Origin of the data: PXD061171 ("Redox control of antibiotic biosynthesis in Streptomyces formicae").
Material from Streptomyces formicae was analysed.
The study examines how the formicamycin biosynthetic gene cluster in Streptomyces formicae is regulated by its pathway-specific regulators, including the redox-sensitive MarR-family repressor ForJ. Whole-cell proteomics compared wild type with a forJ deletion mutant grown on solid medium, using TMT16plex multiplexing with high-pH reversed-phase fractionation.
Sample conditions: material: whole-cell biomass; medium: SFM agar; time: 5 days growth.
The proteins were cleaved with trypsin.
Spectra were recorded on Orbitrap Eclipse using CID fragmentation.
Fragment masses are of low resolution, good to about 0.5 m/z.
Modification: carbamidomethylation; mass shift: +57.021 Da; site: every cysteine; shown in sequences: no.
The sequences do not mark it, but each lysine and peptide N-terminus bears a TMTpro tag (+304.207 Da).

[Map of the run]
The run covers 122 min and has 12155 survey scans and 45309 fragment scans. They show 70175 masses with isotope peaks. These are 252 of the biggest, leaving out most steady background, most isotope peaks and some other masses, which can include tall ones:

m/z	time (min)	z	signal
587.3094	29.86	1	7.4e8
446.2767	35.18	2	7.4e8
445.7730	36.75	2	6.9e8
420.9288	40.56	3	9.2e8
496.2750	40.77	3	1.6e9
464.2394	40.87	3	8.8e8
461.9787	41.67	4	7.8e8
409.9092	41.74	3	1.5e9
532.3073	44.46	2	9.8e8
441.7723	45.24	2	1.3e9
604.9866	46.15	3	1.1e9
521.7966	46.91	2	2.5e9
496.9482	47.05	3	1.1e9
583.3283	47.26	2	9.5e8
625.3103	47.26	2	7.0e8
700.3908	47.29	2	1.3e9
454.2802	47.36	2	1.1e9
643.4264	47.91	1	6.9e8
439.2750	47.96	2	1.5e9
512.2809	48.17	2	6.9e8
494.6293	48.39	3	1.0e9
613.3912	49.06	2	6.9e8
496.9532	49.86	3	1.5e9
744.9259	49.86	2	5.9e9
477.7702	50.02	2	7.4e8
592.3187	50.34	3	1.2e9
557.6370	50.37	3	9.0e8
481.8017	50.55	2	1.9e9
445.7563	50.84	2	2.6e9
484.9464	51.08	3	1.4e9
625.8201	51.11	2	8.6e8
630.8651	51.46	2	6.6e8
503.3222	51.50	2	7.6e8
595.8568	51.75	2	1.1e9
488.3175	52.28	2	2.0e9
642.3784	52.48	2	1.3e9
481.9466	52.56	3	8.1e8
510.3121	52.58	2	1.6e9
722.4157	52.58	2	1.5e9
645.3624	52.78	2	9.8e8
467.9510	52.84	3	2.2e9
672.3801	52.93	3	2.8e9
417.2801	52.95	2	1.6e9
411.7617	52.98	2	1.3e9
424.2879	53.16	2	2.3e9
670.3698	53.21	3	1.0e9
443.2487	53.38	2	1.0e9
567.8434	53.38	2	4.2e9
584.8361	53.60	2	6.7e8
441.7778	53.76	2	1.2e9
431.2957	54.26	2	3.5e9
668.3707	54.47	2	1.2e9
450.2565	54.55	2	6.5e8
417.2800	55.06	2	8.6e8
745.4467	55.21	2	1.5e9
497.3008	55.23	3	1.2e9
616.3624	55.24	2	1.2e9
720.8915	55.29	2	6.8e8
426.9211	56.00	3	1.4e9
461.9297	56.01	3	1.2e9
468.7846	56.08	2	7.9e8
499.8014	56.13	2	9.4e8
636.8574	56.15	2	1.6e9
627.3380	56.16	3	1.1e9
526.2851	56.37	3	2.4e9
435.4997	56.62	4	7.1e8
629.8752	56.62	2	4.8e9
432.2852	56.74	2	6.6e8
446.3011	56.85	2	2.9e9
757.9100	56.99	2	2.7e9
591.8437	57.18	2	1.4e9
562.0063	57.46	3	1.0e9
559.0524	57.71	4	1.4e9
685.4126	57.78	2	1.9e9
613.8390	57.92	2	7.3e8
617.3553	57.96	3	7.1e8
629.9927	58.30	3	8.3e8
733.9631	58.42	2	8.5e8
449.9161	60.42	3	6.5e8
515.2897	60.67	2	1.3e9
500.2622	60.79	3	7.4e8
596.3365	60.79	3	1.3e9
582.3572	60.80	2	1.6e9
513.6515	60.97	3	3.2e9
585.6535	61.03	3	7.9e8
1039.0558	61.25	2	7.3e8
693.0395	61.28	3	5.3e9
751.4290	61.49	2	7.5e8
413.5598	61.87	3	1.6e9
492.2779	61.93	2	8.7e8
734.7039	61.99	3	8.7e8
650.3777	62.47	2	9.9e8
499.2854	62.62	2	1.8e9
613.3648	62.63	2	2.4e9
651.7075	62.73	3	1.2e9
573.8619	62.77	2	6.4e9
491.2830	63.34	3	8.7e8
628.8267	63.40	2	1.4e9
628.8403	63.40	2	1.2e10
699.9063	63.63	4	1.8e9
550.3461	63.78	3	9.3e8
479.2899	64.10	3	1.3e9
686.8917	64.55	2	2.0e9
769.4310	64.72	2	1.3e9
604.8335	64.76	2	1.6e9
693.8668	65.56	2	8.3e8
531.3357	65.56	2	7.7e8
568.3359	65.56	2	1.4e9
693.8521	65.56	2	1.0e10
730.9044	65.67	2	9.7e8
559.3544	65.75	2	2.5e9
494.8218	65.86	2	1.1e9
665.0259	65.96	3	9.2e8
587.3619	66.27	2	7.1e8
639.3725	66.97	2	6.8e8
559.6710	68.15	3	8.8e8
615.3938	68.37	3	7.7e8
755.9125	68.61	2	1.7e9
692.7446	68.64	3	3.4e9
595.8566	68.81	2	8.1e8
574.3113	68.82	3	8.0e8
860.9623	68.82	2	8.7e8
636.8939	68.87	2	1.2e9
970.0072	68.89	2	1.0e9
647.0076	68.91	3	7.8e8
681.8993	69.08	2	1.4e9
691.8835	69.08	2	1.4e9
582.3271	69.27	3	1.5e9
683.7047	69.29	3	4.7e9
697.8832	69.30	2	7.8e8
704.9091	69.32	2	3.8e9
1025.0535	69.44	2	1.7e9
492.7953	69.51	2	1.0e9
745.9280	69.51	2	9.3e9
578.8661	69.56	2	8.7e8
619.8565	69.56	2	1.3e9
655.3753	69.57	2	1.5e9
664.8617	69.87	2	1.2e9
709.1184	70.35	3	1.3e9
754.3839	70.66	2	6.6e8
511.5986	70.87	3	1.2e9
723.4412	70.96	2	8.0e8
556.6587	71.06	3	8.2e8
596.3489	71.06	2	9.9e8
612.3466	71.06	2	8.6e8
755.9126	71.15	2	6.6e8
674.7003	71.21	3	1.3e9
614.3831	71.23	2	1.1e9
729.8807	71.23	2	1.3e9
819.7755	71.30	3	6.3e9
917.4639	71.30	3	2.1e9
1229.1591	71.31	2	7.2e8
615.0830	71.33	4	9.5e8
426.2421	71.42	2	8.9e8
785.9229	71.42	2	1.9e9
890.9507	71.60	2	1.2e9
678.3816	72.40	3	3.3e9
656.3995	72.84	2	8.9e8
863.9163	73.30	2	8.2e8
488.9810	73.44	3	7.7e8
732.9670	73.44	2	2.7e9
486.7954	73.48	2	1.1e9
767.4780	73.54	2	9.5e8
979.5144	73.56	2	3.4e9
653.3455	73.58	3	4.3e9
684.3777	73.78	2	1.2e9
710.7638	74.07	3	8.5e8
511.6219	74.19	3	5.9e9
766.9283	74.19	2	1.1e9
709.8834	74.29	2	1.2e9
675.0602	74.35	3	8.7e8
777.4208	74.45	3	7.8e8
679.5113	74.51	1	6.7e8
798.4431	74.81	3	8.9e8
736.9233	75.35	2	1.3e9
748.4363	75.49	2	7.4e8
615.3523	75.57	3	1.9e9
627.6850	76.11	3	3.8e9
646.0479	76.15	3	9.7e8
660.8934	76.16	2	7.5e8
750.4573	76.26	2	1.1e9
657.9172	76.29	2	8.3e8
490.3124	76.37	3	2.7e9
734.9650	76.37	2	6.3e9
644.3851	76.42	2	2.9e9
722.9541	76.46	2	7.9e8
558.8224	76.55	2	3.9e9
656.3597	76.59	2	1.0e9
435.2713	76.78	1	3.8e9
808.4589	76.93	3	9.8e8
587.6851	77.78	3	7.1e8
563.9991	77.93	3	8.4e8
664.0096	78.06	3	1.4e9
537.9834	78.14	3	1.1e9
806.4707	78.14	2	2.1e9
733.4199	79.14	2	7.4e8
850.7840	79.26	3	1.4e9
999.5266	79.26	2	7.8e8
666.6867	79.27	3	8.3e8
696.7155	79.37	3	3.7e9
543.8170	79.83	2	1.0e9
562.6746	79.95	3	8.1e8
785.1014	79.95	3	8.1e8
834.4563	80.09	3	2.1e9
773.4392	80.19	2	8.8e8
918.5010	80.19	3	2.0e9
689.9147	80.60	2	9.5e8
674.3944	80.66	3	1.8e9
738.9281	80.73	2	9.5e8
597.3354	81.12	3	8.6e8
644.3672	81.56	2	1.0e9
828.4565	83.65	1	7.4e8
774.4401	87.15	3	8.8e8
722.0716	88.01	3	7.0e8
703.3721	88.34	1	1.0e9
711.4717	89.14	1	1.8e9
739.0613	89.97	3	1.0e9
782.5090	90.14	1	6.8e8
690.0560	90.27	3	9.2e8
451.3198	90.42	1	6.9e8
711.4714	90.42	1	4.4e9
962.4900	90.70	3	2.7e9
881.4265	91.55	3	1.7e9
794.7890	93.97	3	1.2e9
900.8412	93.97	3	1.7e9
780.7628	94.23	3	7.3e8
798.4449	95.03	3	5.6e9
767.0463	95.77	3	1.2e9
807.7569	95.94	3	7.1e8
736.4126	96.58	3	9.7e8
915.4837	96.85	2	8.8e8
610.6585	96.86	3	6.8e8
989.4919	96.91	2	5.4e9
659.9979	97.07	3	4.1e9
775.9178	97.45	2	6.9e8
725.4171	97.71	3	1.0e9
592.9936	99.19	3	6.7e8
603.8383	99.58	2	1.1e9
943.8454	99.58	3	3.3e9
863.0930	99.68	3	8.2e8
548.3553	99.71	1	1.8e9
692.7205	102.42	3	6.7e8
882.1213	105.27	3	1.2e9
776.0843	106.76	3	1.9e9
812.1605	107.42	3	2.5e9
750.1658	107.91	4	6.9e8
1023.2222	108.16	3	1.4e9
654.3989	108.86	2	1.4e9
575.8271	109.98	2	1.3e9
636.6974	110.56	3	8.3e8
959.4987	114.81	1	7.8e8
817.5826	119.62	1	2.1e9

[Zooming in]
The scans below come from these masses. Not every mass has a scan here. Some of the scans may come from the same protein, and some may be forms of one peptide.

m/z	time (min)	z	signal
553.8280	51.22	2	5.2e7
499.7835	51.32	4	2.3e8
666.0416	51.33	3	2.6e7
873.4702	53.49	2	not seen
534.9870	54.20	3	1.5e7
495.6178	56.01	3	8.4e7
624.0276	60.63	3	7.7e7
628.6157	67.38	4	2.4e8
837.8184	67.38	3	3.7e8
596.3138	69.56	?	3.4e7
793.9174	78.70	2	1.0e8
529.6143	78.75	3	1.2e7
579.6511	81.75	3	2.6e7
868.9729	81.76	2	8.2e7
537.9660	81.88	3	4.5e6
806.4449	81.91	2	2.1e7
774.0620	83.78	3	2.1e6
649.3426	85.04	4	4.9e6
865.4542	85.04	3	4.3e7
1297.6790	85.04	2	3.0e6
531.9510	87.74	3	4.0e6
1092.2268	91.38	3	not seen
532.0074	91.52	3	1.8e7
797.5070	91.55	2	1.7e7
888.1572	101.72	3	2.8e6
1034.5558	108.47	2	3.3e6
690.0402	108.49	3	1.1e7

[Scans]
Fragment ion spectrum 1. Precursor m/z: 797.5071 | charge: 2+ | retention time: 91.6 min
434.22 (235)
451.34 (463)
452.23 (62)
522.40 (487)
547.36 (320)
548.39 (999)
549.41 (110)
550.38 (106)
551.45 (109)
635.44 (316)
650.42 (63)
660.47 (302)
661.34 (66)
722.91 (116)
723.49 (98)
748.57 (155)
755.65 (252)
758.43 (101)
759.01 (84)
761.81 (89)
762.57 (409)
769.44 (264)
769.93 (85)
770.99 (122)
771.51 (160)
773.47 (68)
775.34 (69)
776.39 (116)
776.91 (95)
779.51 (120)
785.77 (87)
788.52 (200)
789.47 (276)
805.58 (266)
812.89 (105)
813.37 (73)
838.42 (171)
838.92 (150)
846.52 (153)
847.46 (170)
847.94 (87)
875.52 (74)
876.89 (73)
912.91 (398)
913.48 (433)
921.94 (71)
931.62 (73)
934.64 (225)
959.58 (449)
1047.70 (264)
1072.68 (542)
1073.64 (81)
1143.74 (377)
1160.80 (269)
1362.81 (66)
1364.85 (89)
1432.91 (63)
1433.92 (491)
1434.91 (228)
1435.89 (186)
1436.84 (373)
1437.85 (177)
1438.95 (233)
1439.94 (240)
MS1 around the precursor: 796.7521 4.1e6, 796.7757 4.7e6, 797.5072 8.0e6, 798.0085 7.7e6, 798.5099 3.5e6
Matched peaks:
451.34 y1
522.40 y2
635.44 y3
748.57 y4
805.58 y5
934.64 y6
1047.70 y7
1160.80 y8
434.22 b1
547.36 b2
660.47 b3
789.47 b4
846.52 b5
959.58 b6
1072.68 b7
1143.74 b8
771.51 b4-H2O
931.62 a6
452.23 y1 M+1
661.34 b3 M+1
1073.64 b7 M+1
Top hit: EILEGLIAK (prob. 99%)
Source protein: Kinase protein (KY5_6289, A0A291QIF5)

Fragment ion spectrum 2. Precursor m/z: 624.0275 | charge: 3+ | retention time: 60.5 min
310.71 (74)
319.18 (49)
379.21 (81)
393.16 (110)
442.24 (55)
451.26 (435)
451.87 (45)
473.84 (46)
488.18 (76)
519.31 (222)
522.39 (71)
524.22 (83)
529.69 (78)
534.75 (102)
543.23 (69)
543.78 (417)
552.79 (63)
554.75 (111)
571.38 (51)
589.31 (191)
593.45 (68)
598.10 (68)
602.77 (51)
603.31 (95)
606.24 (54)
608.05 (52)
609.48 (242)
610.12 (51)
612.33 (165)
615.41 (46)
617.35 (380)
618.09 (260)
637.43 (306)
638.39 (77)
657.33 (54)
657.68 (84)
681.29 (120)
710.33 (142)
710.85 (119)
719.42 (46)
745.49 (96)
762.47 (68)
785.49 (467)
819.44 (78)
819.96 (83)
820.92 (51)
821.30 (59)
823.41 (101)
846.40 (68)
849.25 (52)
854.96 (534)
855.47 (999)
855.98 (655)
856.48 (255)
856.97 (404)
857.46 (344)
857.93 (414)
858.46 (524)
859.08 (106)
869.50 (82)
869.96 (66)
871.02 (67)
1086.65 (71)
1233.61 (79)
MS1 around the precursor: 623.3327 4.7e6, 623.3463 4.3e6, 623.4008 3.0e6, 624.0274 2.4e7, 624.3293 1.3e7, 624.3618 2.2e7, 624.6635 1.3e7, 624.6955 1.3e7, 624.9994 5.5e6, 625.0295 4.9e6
Matched peaks:
451.26 y1
637.43 y2
319.18 y2 2+
823.41 y4
554.75 y7 2+
762.47 b4
473.84 b6 2+
524.22 b7 2+
552.79 b8 2+
1233.61 b9
617.35 b9 2+
710.33 b10 2+
745.49 b4-NH3
1086.65 b8-H2O
543.78 b8-H2O 2+
618.09 precursor-H2O 3+
638.39 y2 M+1
Top hit: RTSLPSTGEWK (prob. 99%)
Source protein: Putative large multi-functional protein (KY5_0679, A0A291Q2I4)

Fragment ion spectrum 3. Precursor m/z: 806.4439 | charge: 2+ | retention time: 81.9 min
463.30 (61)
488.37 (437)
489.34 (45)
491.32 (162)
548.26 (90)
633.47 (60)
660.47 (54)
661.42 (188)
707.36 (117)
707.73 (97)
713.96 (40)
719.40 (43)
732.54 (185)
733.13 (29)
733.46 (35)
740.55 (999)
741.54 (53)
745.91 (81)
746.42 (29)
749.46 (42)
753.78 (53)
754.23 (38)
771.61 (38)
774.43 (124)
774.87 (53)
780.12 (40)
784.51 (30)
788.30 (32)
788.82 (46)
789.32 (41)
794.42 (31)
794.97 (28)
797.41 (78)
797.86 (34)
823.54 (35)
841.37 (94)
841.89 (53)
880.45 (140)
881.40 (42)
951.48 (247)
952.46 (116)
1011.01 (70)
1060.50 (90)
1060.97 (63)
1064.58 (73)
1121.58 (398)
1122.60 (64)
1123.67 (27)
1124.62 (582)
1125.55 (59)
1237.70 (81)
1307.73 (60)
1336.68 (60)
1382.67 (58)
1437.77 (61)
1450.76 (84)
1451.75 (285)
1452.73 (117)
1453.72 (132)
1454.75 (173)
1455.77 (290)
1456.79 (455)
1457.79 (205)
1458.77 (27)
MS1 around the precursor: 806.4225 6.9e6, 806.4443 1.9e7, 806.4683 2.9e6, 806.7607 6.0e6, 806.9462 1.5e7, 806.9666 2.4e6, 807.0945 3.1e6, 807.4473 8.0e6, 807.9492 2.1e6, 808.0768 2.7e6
Matched peaks:
488.37 y4
660.47 y6
823.54 y7
880.45 y8
951.48 y9
1064.58 y10
1121.58 y11
491.32 b1
548.26 b2
661.42 b3
732.54 b4
1124.62 b8
1237.70 b9
1336.68 b10
1437.77 b11
771.61 b5-H2O
463.30 a1
633.47 a3
797.41 precursor-H2O 2+
489.34 y4 M+1
881.40 y8 M+1
1122.60 y11 M+1
1125.55 b8 M+1
Top hit: WGIAGYGDIVTR (prob. 99%)
Source protein: Putative oxidoreductase (KY5_6963, A0A291QJU1)

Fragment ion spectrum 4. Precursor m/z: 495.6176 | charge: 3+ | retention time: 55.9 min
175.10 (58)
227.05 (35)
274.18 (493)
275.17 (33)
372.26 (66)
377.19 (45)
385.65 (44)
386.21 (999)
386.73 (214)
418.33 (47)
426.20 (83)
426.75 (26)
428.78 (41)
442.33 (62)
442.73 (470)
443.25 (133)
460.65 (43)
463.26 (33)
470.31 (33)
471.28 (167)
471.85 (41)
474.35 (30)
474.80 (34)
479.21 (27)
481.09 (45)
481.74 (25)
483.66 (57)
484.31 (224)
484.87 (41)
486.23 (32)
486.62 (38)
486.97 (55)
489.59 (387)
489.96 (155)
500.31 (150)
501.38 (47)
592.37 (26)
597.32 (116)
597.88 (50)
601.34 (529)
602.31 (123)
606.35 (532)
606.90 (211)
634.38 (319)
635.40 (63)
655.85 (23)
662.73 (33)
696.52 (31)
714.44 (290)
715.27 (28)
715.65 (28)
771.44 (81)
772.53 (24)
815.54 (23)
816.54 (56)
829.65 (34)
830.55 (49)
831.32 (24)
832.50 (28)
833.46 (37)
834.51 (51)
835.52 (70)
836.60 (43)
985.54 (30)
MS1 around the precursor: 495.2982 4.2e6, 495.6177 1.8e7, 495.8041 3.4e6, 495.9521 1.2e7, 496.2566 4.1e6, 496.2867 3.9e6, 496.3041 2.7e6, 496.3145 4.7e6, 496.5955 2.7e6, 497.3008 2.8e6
Matched peaks:
175.10 y1
274.18 y2
500.31 y4
601.34 y5
714.44 y6
426.20 y7 2+
418.33 b1
634.38 b3
771.44 b4
442.73 b5 2+
985.54 b6
655.85 b9 2+
833.46 y7-H2O
484.31 b6-H2O 2+
597.32 b8-H2O 2+
386.21 b4 2+ or y3-NH3
606.35 a3 or b8 2+
489.59 precursor-H2O 3+
501.38 y4 M+1
602.31 y5 M+1
635.40 b3 M+1
715.27 y6 M+1
772.53 b4 M+1
Top hit: ISEHLTPEVR (prob. 99%)
Source protein: Argininosuccinate lyase (argH, A0A291Q4E4)

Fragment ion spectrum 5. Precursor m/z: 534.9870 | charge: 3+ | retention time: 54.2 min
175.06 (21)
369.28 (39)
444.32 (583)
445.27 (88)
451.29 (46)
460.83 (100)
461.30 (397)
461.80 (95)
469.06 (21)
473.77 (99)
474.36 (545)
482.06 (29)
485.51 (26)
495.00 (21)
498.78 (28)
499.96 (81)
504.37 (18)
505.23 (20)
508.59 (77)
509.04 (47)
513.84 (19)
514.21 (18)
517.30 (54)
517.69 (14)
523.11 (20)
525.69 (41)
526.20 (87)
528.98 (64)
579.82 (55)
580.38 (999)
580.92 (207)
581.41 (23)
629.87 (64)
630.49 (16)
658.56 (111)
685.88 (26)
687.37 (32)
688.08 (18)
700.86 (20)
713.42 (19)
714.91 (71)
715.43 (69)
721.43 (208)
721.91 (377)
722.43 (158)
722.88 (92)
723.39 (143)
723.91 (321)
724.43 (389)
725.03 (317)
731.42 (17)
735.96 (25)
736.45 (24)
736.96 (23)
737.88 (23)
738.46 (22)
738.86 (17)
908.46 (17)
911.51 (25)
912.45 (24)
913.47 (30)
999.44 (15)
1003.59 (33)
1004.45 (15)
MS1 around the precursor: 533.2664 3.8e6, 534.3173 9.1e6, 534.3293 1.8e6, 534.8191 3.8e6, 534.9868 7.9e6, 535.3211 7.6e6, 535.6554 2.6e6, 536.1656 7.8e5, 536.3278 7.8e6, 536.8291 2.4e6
Matched peaks:
175.06 y1
444.32 y4
369.28 b1 2+
523.11 b4 2+
580.38 b5 2+
629.87 b6 2+
658.56 b7 2+
714.91 b8 2+
445.27 y4 M+1
Top hit: KGSYDVGLR (prob. 75%)
Source protein: Putative large multi-functional protein (KY5_0679, A0A291Q2I4), if the peptide is right

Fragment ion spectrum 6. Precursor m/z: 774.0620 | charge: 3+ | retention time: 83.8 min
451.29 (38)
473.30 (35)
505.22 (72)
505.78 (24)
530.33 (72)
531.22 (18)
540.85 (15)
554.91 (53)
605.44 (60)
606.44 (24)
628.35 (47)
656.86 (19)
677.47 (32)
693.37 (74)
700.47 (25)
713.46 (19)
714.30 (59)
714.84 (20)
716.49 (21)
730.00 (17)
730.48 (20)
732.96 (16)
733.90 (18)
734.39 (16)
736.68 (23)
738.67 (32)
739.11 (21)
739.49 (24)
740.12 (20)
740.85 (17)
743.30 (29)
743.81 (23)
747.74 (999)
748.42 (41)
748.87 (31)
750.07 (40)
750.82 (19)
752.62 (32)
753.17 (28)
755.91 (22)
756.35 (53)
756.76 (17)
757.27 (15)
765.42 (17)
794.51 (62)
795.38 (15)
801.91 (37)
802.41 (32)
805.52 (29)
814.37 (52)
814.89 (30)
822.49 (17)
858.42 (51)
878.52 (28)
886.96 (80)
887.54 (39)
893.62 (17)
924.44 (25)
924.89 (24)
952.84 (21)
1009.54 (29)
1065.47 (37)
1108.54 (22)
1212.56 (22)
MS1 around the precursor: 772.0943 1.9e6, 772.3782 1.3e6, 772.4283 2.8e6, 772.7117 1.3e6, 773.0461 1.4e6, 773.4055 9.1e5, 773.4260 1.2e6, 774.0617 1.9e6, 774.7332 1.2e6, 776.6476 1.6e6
Matched peaks:
473.30 y4
530.33 y5
693.37 y6
794.51 y7
1065.47 y10
1212.56 y11
677.47 b4
1108.54 b8
628.35 b9 2+
924.44 b15 2+
886.96 b14-H2O 2+
531.22 y5 M+1
795.38 y7 M+1
Top hit: GPFAGQM(+15.99)VFGDVTYGGLQR (prob. 99%)
Source protein: Putative large multi-functional protein (KY5_0679, A0A291Q2I4)

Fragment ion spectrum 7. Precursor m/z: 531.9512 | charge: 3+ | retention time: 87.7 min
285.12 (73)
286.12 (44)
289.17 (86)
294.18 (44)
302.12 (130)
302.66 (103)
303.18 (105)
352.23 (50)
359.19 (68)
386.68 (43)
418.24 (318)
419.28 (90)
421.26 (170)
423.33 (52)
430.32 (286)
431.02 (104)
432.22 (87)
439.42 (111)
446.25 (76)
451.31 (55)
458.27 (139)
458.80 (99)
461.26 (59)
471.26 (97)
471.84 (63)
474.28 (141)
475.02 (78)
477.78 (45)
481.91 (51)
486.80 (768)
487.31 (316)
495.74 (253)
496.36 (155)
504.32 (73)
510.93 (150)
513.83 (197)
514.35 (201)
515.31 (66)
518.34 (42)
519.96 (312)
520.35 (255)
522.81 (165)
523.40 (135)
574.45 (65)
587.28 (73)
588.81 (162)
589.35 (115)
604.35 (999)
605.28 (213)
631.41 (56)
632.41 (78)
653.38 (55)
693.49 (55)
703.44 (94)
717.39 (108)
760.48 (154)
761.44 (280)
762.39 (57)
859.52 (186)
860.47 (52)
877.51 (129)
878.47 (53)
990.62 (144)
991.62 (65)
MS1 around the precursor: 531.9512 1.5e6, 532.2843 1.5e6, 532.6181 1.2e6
Matched peaks: -
Top hit: no confident match

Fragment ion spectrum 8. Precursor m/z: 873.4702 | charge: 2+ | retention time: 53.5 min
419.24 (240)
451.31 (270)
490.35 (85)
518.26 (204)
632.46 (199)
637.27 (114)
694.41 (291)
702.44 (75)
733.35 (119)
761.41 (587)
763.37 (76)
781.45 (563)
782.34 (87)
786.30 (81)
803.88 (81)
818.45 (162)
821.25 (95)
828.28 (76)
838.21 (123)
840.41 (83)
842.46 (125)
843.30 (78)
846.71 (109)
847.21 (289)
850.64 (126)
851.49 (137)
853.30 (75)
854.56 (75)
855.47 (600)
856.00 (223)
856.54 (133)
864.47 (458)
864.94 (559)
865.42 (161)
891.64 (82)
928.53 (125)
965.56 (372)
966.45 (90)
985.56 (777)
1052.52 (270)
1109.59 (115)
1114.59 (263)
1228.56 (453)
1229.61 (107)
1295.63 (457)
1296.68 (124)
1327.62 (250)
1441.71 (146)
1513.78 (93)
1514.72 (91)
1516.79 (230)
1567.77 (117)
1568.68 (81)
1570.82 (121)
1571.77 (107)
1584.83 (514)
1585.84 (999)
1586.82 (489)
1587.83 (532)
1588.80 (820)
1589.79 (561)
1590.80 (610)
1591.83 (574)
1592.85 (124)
Matched peaks:
451.31 y1
637.27 y3
694.41 y4
781.45 y5
928.53 y6
985.56 y7
1114.59 y8
1228.56 y9
1327.62 y10
419.24 b1
518.26 b2
632.46 b3
761.41 b4
818.45 b5
965.56 b6
1052.52 b7
1109.59 b8
1295.63 b10
763.37 y5-H2O
490.35 a2
733.35 a4
864.94 precursor-H2O 2+
782.34 y5 M+1
966.45 b6 M+1
1229.61 y9 M+1
1296.68 b10 M+1
Top hit: NVNEGFSGGEK (prob. 99%)
Source protein: Iron-sulfur cluster assembly ATPase protein SufC (KY5_1843c, A0A291Q538)

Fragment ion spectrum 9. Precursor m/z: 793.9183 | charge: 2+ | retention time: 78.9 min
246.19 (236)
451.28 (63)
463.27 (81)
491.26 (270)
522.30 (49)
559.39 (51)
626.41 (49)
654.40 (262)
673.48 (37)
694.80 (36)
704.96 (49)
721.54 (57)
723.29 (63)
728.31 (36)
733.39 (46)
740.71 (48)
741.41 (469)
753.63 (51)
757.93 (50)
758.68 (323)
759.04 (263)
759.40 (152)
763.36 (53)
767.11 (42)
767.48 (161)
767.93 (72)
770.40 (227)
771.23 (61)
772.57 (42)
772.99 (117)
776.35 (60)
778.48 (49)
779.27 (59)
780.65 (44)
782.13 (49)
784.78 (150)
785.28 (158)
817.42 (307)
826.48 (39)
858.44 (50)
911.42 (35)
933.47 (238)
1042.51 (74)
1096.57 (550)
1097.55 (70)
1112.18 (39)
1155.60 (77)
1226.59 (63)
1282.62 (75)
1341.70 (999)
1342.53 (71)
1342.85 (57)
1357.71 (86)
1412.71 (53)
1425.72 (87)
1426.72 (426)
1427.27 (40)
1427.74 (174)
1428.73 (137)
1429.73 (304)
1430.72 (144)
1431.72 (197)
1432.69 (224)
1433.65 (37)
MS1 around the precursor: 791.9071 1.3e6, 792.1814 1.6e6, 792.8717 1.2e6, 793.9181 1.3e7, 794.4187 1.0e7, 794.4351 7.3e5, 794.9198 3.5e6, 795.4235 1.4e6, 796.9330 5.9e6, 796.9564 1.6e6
Matched peaks:
246.19 y2
673.48 y6
770.40 y7
933.47 y8
1096.57 y9
491.26 b1
654.40 b2
817.42 b3
1042.51 b5
1155.60 b6
1226.59 b7
1341.70 b8
1412.71 b9
463.27 a1
626.41 a2
784.78 precursor-H2O 2+
771.23 y7 M+1
1097.55 y9 M+1
1342.53 b8 M+1
Top hit: WYYPQLADAR (prob. 99%)
Source protein: Kinase protein (KY5_6289, A0A291QIF5)

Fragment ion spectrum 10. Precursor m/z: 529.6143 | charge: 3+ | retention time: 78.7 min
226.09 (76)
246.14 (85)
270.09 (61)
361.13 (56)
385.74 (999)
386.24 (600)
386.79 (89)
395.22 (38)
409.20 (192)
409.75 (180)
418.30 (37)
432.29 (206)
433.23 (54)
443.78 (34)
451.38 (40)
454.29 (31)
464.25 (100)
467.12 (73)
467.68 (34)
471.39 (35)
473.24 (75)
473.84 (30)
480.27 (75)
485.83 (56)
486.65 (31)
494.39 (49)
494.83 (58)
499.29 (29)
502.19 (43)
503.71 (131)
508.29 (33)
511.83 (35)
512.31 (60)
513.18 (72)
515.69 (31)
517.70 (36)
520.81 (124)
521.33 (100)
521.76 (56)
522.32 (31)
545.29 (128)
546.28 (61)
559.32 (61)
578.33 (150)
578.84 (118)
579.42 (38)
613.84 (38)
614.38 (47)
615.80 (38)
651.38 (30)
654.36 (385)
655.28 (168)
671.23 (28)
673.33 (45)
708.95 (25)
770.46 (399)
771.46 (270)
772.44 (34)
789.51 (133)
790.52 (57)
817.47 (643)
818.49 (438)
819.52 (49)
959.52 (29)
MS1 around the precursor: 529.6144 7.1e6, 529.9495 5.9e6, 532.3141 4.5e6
The same neutral mass as scan 9, in a different charge state and at about the same time. Recurring here: that scan's b2, b3, y2, y6 and y7.
Matched peaks:
246.14 y2
361.13 y3
432.29 y4
545.29 y5
673.33 y6
770.46 y7
385.74 y7 2+
654.36 b2
817.47 b3
409.20 b3 2+
578.33 b6 2+
613.84 b7 2+
789.51 a3
433.23 y4 M+1
546.28 y5 M+1
655.28 b2 M+1
818.49 b3 M+1
Top hit: WYYPQLADAR (prob. 99%)
Source protein: Kinase protein (KY5_6289, A0A291QIF5)

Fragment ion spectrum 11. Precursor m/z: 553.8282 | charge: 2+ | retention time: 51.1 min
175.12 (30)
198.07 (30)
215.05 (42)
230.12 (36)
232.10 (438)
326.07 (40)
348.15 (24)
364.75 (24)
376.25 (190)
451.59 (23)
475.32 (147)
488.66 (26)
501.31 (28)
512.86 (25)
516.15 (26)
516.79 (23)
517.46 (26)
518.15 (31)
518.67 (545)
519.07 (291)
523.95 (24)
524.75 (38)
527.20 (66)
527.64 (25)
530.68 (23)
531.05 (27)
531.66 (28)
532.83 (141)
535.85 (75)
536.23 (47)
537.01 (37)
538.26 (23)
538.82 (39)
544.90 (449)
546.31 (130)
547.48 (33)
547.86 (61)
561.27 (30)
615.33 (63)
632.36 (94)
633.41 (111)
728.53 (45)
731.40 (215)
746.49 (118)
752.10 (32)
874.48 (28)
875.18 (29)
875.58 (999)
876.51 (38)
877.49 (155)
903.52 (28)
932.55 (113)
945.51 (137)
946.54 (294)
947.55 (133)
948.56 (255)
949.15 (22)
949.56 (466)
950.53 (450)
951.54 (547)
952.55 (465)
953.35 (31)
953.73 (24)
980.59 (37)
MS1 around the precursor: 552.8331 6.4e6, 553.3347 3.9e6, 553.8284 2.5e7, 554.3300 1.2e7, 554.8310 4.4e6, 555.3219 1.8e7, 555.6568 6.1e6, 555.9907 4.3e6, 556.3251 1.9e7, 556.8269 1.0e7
Matched peaks:
175.12 y1
232.10 y2
561.27 y5
632.36 y6
731.40 y7
376.25 b1
475.32 b2
546.31 b3
633.41 b4
746.49 b5
875.58 b6
932.55 b7
215.05 y2-NH3
728.53 b5-H2O
544.90 precursor-H2O 2+
547.48 b3 M+1
876.51 b6 M+1
Top hit: AVASLEGR (prob. 99%)
Source protein: Uncharacterized protein (KY5_2432, A0A291Q6N6)

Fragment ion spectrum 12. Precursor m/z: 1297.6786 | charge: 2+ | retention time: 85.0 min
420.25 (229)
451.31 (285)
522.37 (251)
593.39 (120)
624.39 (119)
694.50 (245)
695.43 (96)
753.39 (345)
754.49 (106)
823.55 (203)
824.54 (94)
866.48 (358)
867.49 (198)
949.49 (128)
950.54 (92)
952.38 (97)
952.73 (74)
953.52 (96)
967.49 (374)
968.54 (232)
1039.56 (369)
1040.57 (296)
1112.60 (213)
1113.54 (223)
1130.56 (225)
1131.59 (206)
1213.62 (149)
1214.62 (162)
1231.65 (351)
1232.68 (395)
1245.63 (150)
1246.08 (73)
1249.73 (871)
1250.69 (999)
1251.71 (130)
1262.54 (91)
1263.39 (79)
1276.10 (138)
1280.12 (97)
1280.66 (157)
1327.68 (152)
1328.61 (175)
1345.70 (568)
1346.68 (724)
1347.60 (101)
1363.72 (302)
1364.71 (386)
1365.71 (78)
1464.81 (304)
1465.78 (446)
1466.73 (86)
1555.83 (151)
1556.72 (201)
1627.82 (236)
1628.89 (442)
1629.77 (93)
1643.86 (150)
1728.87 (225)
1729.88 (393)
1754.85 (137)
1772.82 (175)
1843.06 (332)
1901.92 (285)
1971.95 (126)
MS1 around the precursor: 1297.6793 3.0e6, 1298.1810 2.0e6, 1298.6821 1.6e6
Matched peaks:
451.31 y1
522.37 y2
593.39 y3
694.50 y4
823.55 y5
952.73 y6
1039.56 y7
1249.73 y9
1363.72 y10
1464.81 y11
1627.82 y12
1728.87 y13
420.25 b1
624.39 b3
753.39 b4
866.48 b5
967.49 b6
1130.56 b7
1231.65 b8
1345.70 b9
1555.83 b11
1232.68 y9-NH3
1346.68 y10-NH3
949.49 b6-H2O
1112.60 b7-H2O
1113.54 b7-NH3
1213.62 b8-H2O
1214.62 b8-NH3
1327.68 b9-H2O
1328.61 b9-NH3
1754.85 b13-NH3
695.43 y4 M+1
754.49 b4 M+1
824.54 y5 M+1
867.49 b5 M+1
950.54 b6-H2O M+1
968.54 b6 M+1
1040.57 y7 M+1
1347.60 y10-NH3 M+1
Top hit: DGFELTYTNPLSEETAAK (prob. 99%)
Source protein: Putative large multi-functional protein (KY5_0679, A0A291Q2I4)

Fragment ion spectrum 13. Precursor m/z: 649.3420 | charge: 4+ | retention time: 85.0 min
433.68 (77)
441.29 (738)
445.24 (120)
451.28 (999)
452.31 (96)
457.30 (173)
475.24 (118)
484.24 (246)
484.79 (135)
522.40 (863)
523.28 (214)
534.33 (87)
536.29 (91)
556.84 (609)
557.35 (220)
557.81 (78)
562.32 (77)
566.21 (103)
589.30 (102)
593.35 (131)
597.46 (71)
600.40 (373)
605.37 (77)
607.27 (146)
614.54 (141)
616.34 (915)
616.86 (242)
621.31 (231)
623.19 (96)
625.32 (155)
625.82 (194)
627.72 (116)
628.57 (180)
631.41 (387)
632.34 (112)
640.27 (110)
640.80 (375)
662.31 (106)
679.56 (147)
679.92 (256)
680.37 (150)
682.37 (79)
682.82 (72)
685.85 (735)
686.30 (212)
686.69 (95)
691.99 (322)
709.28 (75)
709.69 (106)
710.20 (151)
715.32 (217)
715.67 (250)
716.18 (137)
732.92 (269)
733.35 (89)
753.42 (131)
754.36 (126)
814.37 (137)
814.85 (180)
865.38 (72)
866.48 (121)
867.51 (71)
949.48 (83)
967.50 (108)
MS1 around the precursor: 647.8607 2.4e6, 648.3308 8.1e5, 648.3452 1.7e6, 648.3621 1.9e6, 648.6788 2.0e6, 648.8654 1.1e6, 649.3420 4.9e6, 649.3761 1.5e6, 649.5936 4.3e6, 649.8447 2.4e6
Same neutral mass as scan 12, in a different charge state and at about the same time. Recurring here: scan 12's b4, b5, b6, y1, y2 and y3.
Matched peaks:
451.28 y1
522.40 y2
593.35 y3
625.32 y9 2+
682.37 y10 2+
732.92 y11 2+
814.37 y12 2+
865.38 y13 2+
753.42 b4
866.48 b5
967.50 b6
949.48 b6-H2O
452.31 y1 M+1
523.28 y2 M+1
867.51 b5 M+1
Top hit: DGFELTYTNPLSEETAAK (prob. 99%)
Source protein: Putative large multi-functional protein (KY5_0679, A0A291Q2I4)

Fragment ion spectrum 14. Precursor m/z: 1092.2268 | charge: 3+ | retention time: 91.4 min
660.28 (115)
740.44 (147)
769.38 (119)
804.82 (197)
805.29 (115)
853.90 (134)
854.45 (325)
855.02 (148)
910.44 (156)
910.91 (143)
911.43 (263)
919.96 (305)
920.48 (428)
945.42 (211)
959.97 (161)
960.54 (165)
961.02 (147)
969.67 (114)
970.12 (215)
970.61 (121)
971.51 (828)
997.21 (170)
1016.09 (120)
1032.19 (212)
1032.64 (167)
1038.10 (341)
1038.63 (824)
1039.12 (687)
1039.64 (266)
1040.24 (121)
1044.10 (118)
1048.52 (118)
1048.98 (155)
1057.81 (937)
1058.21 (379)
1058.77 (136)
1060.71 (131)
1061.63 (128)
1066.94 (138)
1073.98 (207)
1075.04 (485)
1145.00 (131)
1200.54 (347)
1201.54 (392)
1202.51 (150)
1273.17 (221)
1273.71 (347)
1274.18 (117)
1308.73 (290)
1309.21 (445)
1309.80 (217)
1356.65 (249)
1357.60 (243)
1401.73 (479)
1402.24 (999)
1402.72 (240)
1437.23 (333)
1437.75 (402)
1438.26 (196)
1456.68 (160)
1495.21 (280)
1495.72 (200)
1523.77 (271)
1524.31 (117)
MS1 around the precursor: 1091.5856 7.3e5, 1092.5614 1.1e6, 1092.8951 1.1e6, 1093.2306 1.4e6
Matched peaks:
660.28 y6
1200.54 y12
1356.65 y13
854.45 b15 2+
910.44 b16 2+
959.97 b17 2+
1038.10 b18 2+
1273.17 b23 2+
1401.73 b25 2+
1437.23 b26 2+
740.44 b5 or b12 2+
1357.60 y13 M+1
Top hit: HVAGAPEDDLGLGAVLVRPDGTVAWADGPD (prob. 90%)
Source protein: Salicylate hydroxylase (KY5_7511, A0A291QLF0)

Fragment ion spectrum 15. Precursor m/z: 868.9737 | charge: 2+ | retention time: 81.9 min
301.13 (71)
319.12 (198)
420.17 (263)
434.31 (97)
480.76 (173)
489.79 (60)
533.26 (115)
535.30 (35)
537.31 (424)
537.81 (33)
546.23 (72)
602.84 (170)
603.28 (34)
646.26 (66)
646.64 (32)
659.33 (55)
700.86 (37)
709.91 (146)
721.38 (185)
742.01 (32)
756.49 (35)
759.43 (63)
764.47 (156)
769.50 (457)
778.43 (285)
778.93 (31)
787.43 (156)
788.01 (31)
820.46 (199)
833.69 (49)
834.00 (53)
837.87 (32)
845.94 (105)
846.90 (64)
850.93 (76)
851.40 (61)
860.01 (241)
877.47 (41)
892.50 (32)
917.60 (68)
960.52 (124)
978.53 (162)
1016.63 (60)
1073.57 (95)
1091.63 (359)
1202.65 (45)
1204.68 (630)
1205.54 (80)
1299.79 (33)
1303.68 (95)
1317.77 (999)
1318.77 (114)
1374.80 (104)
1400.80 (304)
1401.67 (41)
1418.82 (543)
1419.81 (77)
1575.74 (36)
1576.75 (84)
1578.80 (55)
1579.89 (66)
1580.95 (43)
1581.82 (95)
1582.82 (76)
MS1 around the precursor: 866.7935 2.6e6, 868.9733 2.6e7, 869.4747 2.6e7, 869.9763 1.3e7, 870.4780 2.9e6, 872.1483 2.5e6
Matched peaks:
319.12 y2
420.17 y3
533.26 y4
646.26 y5
759.43 y6
917.60 y8
1016.63 y9
1202.65 y11
1303.68 y12
434.31 b1
535.30 b2
721.38 b4
820.46 b5
877.47 b6
978.53 b7
1091.63 b8
1204.68 b9
1317.77 b10
1418.82 b11
778.43 b12 2+
301.13 y2-H2O
960.52 b7-H2O
1073.57 b8-H2O
1299.79 b10-H2O
1400.80 b11-H2O
769.50 b12-H2O 2+
860.01 precursor-H2O 2+
1205.54 b9 M+1
1318.77 b10 M+1
1401.67 b11-H2O M+1
1419.81 b11 M+1
Top hit: ETGEVGTLLITHY (prob. 99%)
Source protein: Iron-sulfur cluster assembly ATPase protein SufC (KY5_1843c, A0A291Q538)

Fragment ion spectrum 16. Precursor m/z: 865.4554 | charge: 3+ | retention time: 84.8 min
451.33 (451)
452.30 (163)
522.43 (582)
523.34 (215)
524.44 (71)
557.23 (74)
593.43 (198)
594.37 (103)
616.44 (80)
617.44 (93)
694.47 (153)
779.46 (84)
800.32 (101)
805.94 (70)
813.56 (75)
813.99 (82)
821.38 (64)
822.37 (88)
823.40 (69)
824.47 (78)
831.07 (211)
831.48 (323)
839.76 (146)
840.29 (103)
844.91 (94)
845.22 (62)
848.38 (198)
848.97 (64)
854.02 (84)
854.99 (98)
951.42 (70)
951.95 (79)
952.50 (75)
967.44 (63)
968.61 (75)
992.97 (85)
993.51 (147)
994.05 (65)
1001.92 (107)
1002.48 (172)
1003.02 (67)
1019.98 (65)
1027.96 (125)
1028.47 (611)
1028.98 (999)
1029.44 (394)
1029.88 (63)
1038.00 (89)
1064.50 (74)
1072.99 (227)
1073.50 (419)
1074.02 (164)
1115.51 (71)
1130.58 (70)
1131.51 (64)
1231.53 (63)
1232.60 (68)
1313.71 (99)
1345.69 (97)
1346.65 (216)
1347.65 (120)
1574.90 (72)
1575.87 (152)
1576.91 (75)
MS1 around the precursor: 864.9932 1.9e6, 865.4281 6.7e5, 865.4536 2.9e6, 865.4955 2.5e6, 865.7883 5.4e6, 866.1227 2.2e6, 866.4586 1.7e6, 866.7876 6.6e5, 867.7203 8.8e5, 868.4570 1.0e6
Same neutral mass as scan 12, in a different charge state and at about the same time. The peaks in common include that scan's b7, b8, b9, y1, y2, y3, y4 and y6.
Matched peaks:
451.33 y1
522.43 y2
593.43 y3
694.47 y4
952.50 y6
967.44 b6
1130.58 b7
1231.53 b8
1345.69 b9
822.37 b12 2+
1001.92 b15 2+
1072.99 b17 2+
1232.60 y9-NH3
848.38 b5-H2O
1027.96 b16-H2O 2+
616.44 y9-H2O 2+ or b8 2+
452.30 y1 M+1
523.34 y2 M+1
594.37 y3 M+1
Top hit: DGFELTYTNPLSEETAAK (prob. 99%)
Source protein: Putative large multi-functional protein (KY5_0679, A0A291Q2I4)

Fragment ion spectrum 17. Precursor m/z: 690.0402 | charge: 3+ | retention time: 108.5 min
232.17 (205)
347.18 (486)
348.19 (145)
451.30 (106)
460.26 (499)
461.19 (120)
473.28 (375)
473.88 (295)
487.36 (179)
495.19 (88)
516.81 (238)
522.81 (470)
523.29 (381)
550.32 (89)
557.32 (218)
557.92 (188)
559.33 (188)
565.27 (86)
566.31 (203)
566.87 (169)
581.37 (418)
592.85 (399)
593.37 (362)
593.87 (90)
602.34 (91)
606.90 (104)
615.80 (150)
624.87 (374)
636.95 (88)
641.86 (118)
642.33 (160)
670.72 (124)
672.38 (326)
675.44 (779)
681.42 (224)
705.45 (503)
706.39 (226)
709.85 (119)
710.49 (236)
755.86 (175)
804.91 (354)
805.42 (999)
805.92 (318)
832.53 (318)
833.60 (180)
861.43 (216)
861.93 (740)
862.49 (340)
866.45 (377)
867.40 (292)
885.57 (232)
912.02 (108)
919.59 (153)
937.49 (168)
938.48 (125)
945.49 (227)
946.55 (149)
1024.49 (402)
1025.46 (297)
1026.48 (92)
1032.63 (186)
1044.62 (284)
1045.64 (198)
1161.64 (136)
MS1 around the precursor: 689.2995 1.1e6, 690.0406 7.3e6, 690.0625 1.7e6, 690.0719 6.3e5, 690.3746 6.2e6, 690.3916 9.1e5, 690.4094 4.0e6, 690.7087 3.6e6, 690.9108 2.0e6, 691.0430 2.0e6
Matched peaks:
232.17 y2
347.18 y3
460.26 y4
559.33 y5
706.39 y6
866.45 y7
937.49 y8
1024.49 y9
832.53 b5
945.49 b6
1044.62 b7
566.31 b8 2+
602.34 b9 2+
755.86 b11 2+
805.42 b12 2+
861.93 b13 2+
557.32 b8-H2O 2+
592.85 b9-H2O 2+
461.19 y4 M+1
833.60 b5 M+1
938.48 y8 M+1
946.55 b6 M+1
1025.46 y9 M+1
1045.64 b7 M+1
Top hit: GLLDELVSACFVLDGR (prob. 99%)
Source protein: Salicylate hydroxylase (KY5_7511, A0A291QLF0)

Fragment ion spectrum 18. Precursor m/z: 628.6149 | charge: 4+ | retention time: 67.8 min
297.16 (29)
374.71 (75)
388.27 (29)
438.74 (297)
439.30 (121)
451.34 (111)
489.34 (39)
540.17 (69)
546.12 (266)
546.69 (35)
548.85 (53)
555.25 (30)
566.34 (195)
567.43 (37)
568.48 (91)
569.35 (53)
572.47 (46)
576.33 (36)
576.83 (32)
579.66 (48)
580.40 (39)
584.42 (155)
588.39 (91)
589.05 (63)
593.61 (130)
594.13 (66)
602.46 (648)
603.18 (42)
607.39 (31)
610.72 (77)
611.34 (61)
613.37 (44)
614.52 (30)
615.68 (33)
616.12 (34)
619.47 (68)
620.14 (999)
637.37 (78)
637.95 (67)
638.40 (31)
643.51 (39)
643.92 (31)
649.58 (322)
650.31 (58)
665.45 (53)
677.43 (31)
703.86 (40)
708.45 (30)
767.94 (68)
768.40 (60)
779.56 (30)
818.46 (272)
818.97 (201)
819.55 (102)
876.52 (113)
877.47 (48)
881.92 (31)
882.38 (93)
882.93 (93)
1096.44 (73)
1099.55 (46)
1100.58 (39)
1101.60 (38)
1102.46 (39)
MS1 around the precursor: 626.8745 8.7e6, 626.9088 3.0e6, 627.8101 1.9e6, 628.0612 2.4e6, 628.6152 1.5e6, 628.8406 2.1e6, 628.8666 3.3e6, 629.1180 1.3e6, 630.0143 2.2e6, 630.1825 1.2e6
Matched peaks:
451.34 y1
566.34 y2
779.56 y4
876.52 y5
438.74 y5 2+
589.05 y8 2+
637.37 y9 2+
620.14 b5 2+
767.94 b8 2+
818.46 b9 2+
567.43 y2 M+1
877.47 y5 M+1
Top hit: LCDLKPAQTPNVDK (prob. 99%)
Source protein: Putative large multi-functional protein (KY5_0679, A0A291Q2I4)

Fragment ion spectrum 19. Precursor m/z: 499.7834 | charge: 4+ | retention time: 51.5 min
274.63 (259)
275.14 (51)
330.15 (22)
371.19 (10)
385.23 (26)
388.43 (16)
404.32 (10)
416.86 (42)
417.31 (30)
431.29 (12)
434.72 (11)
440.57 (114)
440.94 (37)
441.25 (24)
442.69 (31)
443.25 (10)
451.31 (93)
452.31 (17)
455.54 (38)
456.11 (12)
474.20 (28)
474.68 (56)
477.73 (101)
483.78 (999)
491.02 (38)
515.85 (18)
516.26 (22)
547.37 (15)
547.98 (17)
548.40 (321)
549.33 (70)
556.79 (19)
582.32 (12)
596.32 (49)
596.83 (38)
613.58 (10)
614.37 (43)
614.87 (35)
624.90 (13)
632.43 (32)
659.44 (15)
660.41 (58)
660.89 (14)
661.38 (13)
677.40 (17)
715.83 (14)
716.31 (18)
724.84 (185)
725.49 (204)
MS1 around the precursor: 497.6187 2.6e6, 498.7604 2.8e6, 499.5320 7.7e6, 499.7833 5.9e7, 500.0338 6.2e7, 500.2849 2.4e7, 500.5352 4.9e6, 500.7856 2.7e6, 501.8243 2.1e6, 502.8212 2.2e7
Matched peaks:
451.31 y1
548.40 y2
274.63 y2 2+
632.43 b3
596.32 b8 2+
440.57 b10 3+
724.84 b11 2+
483.78 b11 3+
477.73 b11-H2O 3+
452.31 y1 M+1
549.33 y2 M+1
Top hit: VIDHDGLHGAEPK (prob. 99%)
Source protein: Putative large multi-functional protein (KY5_0679, A0A291Q2I4)

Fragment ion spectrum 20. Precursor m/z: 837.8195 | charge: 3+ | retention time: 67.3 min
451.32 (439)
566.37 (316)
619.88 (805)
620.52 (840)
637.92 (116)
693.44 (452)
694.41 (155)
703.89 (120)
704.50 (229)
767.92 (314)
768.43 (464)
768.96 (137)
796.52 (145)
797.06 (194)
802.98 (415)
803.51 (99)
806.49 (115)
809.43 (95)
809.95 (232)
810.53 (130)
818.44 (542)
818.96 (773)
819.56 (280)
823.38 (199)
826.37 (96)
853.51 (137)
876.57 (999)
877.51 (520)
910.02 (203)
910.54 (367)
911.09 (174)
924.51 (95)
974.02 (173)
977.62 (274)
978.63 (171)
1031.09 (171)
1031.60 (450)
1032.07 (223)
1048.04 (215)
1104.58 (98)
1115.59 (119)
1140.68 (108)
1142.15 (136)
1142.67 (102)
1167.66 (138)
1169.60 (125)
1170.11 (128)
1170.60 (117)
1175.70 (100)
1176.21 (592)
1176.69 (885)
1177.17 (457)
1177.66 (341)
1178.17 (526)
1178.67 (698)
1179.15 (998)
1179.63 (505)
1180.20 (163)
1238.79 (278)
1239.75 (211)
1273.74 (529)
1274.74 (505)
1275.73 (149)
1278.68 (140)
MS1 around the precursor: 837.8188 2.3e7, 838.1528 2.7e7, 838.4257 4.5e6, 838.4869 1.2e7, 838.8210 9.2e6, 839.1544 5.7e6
Same neutral mass as scan 18, at another charge and at about the same time. Shared peaks include scan 18's b5 2+, b8 2+, y1, y2 and y5.
Matched peaks:
451.32 y1
566.37 y2
876.57 y5
977.62 y6
1176.69 y8
1273.74 y9
853.51 y10 2+
910.54 y11 2+
693.44 b3
806.49 b4
1238.79 b5
619.88 b5 2+
703.89 b7 2+
768.43 b8 2+
818.96 b9 2+
924.51 b11 2+
1031.09 b13 2+
694.41 b3 M+1
877.51 y5 M+1
978.63 y6 M+1
1239.75 b5 M+1
1274.74 y9 M+1
Top hit: LCDLKPAQTPNVDK (prob. 99%)
Source protein: Putative large multi-functional protein (KY5_0679, A0A291Q2I4)

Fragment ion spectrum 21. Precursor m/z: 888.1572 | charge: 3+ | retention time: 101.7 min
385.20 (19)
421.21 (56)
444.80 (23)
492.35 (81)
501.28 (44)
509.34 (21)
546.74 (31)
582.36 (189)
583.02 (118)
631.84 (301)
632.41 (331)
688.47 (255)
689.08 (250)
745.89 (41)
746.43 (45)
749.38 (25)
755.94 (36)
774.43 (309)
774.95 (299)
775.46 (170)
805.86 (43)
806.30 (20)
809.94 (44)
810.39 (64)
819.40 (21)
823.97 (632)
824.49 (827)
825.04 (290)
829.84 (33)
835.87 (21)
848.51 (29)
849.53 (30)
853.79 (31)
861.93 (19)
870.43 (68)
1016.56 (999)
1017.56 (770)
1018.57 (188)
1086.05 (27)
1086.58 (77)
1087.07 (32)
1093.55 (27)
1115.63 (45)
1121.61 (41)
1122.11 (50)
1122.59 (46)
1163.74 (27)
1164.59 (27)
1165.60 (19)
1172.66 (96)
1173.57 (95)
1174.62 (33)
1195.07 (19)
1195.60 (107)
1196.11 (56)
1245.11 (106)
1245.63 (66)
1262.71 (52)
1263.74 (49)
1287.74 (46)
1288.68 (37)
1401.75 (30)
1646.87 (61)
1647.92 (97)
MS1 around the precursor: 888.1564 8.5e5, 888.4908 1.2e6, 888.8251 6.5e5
Matched peaks:
421.21 y3
492.35 y4
848.51 y8
1016.56 y10
1115.63 y11
1172.66 y12
1287.74 y13
819.40 b6
1163.74 b9
582.36 b9 2+
1262.71 b10
631.84 b10 2+
688.47 b11 2+
745.89 b12 2+
774.43 b13 2+
1646.87 b14
823.97 b14 2+
1086.05 b20 2+
1121.61 b21 2+
1195.60 b22 2+
1245.11 b23 2+
1017.56 y10 M+1
1263.74 b10 M+1
1288.68 y13 M+1
Top hit: TGTALACLAVLDGVPAGEAVAFVR (prob. 90%)
Source protein: Tyrosine specific protein phosphatases domain-containing protein (KY5_5000c, A0A291QEN0)

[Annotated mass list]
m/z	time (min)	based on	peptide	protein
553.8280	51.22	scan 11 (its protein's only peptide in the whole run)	AVASLEGR	Uncharacterized protein (A0A291Q6N6) (rests on one peptide)
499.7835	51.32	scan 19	VIDHDGLHGAEPK	Putative large multi-functional protein (A0A291Q2I4)
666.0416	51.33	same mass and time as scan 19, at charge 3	VIDHDGLHGAEPK	Putative large multi-functional protein (A0A291Q2I4)
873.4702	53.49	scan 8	NVNEGFSGGEK	Iron-sulfur cluster assembly ATPase protein SufC (A0A291Q538)
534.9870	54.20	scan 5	KGSYDVGLR (uncertain)	Putative large multi-functional protein (A0A291Q2I4), if the peptide is right
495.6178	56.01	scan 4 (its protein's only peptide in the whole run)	ISEHLTPEVR	argH (rests on one peptide)
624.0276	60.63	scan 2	RTSLPSTGEWK	Putative large multi-functional protein (A0A291Q2I4)
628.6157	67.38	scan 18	LCDLKPAQTPNVDK	Putative large multi-functional protein (A0A291Q2I4)
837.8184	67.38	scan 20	LCDLKPAQTPNVDK	Putative large multi-functional protein (A0A291Q2I4)
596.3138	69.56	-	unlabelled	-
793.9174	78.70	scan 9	WYYPQLADAR	Kinase protein (A0A291QIF5)
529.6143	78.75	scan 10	WYYPQLADAR	Kinase protein (A0A291QIF5)
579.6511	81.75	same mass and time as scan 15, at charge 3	ETGEVGTLLITHY	Iron-sulfur cluster assembly ATPase protein SufC (A0A291Q538)
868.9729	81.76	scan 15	ETGEVGTLLITHY	Iron-sulfur cluster assembly ATPase protein SufC (A0A291Q538)
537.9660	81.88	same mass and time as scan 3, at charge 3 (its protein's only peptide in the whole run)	WGIAGYGDIVTR	Putative oxidoreductase (A0A291QJU1) (rests on one peptide)
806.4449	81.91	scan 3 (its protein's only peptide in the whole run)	WGIAGYGDIVTR	Putative oxidoreductase (A0A291QJU1) (rests on one peptide)
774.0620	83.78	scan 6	GPFAGQM(+15.99)VFGDVTYGGLQR	Putative large multi-functional protein (A0A291Q2I4)
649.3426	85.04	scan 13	DGFELTYTNPLSEETAAK	Putative large multi-functional protein (A0A291Q2I4)
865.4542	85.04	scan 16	DGFELTYTNPLSEETAAK	Putative large multi-functional protein (A0A291Q2I4)
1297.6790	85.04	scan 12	DGFELTYTNPLSEETAAK	Putative large multi-functional protein (A0A291Q2I4)
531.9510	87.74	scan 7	unlabelled	-
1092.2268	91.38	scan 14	HVAGAPEDDLGLGAVLVRPDGTVAWADGPD	Salicylate hydroxylase (A0A291QLF0)
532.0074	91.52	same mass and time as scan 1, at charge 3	EILEGLIAK	Kinase protein (A0A291QIF5)
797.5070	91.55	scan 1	EILEGLIAK	Kinase protein (A0A291QIF5)
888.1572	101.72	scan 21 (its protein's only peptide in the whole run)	TGTALACLAVLDGVPAGEAVAFVR	Tyrosine specific protein phosphatases domain-containing protein (A0A291QEN0) (rests on one peptide)
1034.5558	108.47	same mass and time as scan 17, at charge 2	GLLDELVSACFVLDGR	Salicylate hydroxylase (A0A291QLF0)
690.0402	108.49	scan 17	GLLDELVSACFVLDGR	Salicylate hydroxylase (A0A291QLF0)

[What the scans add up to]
- Scans 1, 9 and 10: 2 peptides of Kinase protein (KY5_6289, A0A291QIF5). These scans cover residues 48-57 and 60-68 of its 449 residues.
- Scans 2, 6, 12, 13, 16, 18, 19 and 20: 5 peptides of Putative large multi-functional protein (KY5_0679, A0A291Q2I4). These scans cover residues 51-64, 118-130, 460-478, 556-573 and 745-755 of its 993 residues. Scan 5 may belong here too.
- Scans 8 and 15: 2 peptides of Iron-sulfur cluster assembly ATPase protein SufC (KY5_1843c, A0A291Q538). These scans cover residues 143-153 and 195-207 of its 254 residues.
- Scans 14 and 17: 2 peptides of Salicylate hydroxylase (KY5_7511, A0A291QLF0). These scans cover residues 62-77 and 458-487 of its 506 residues.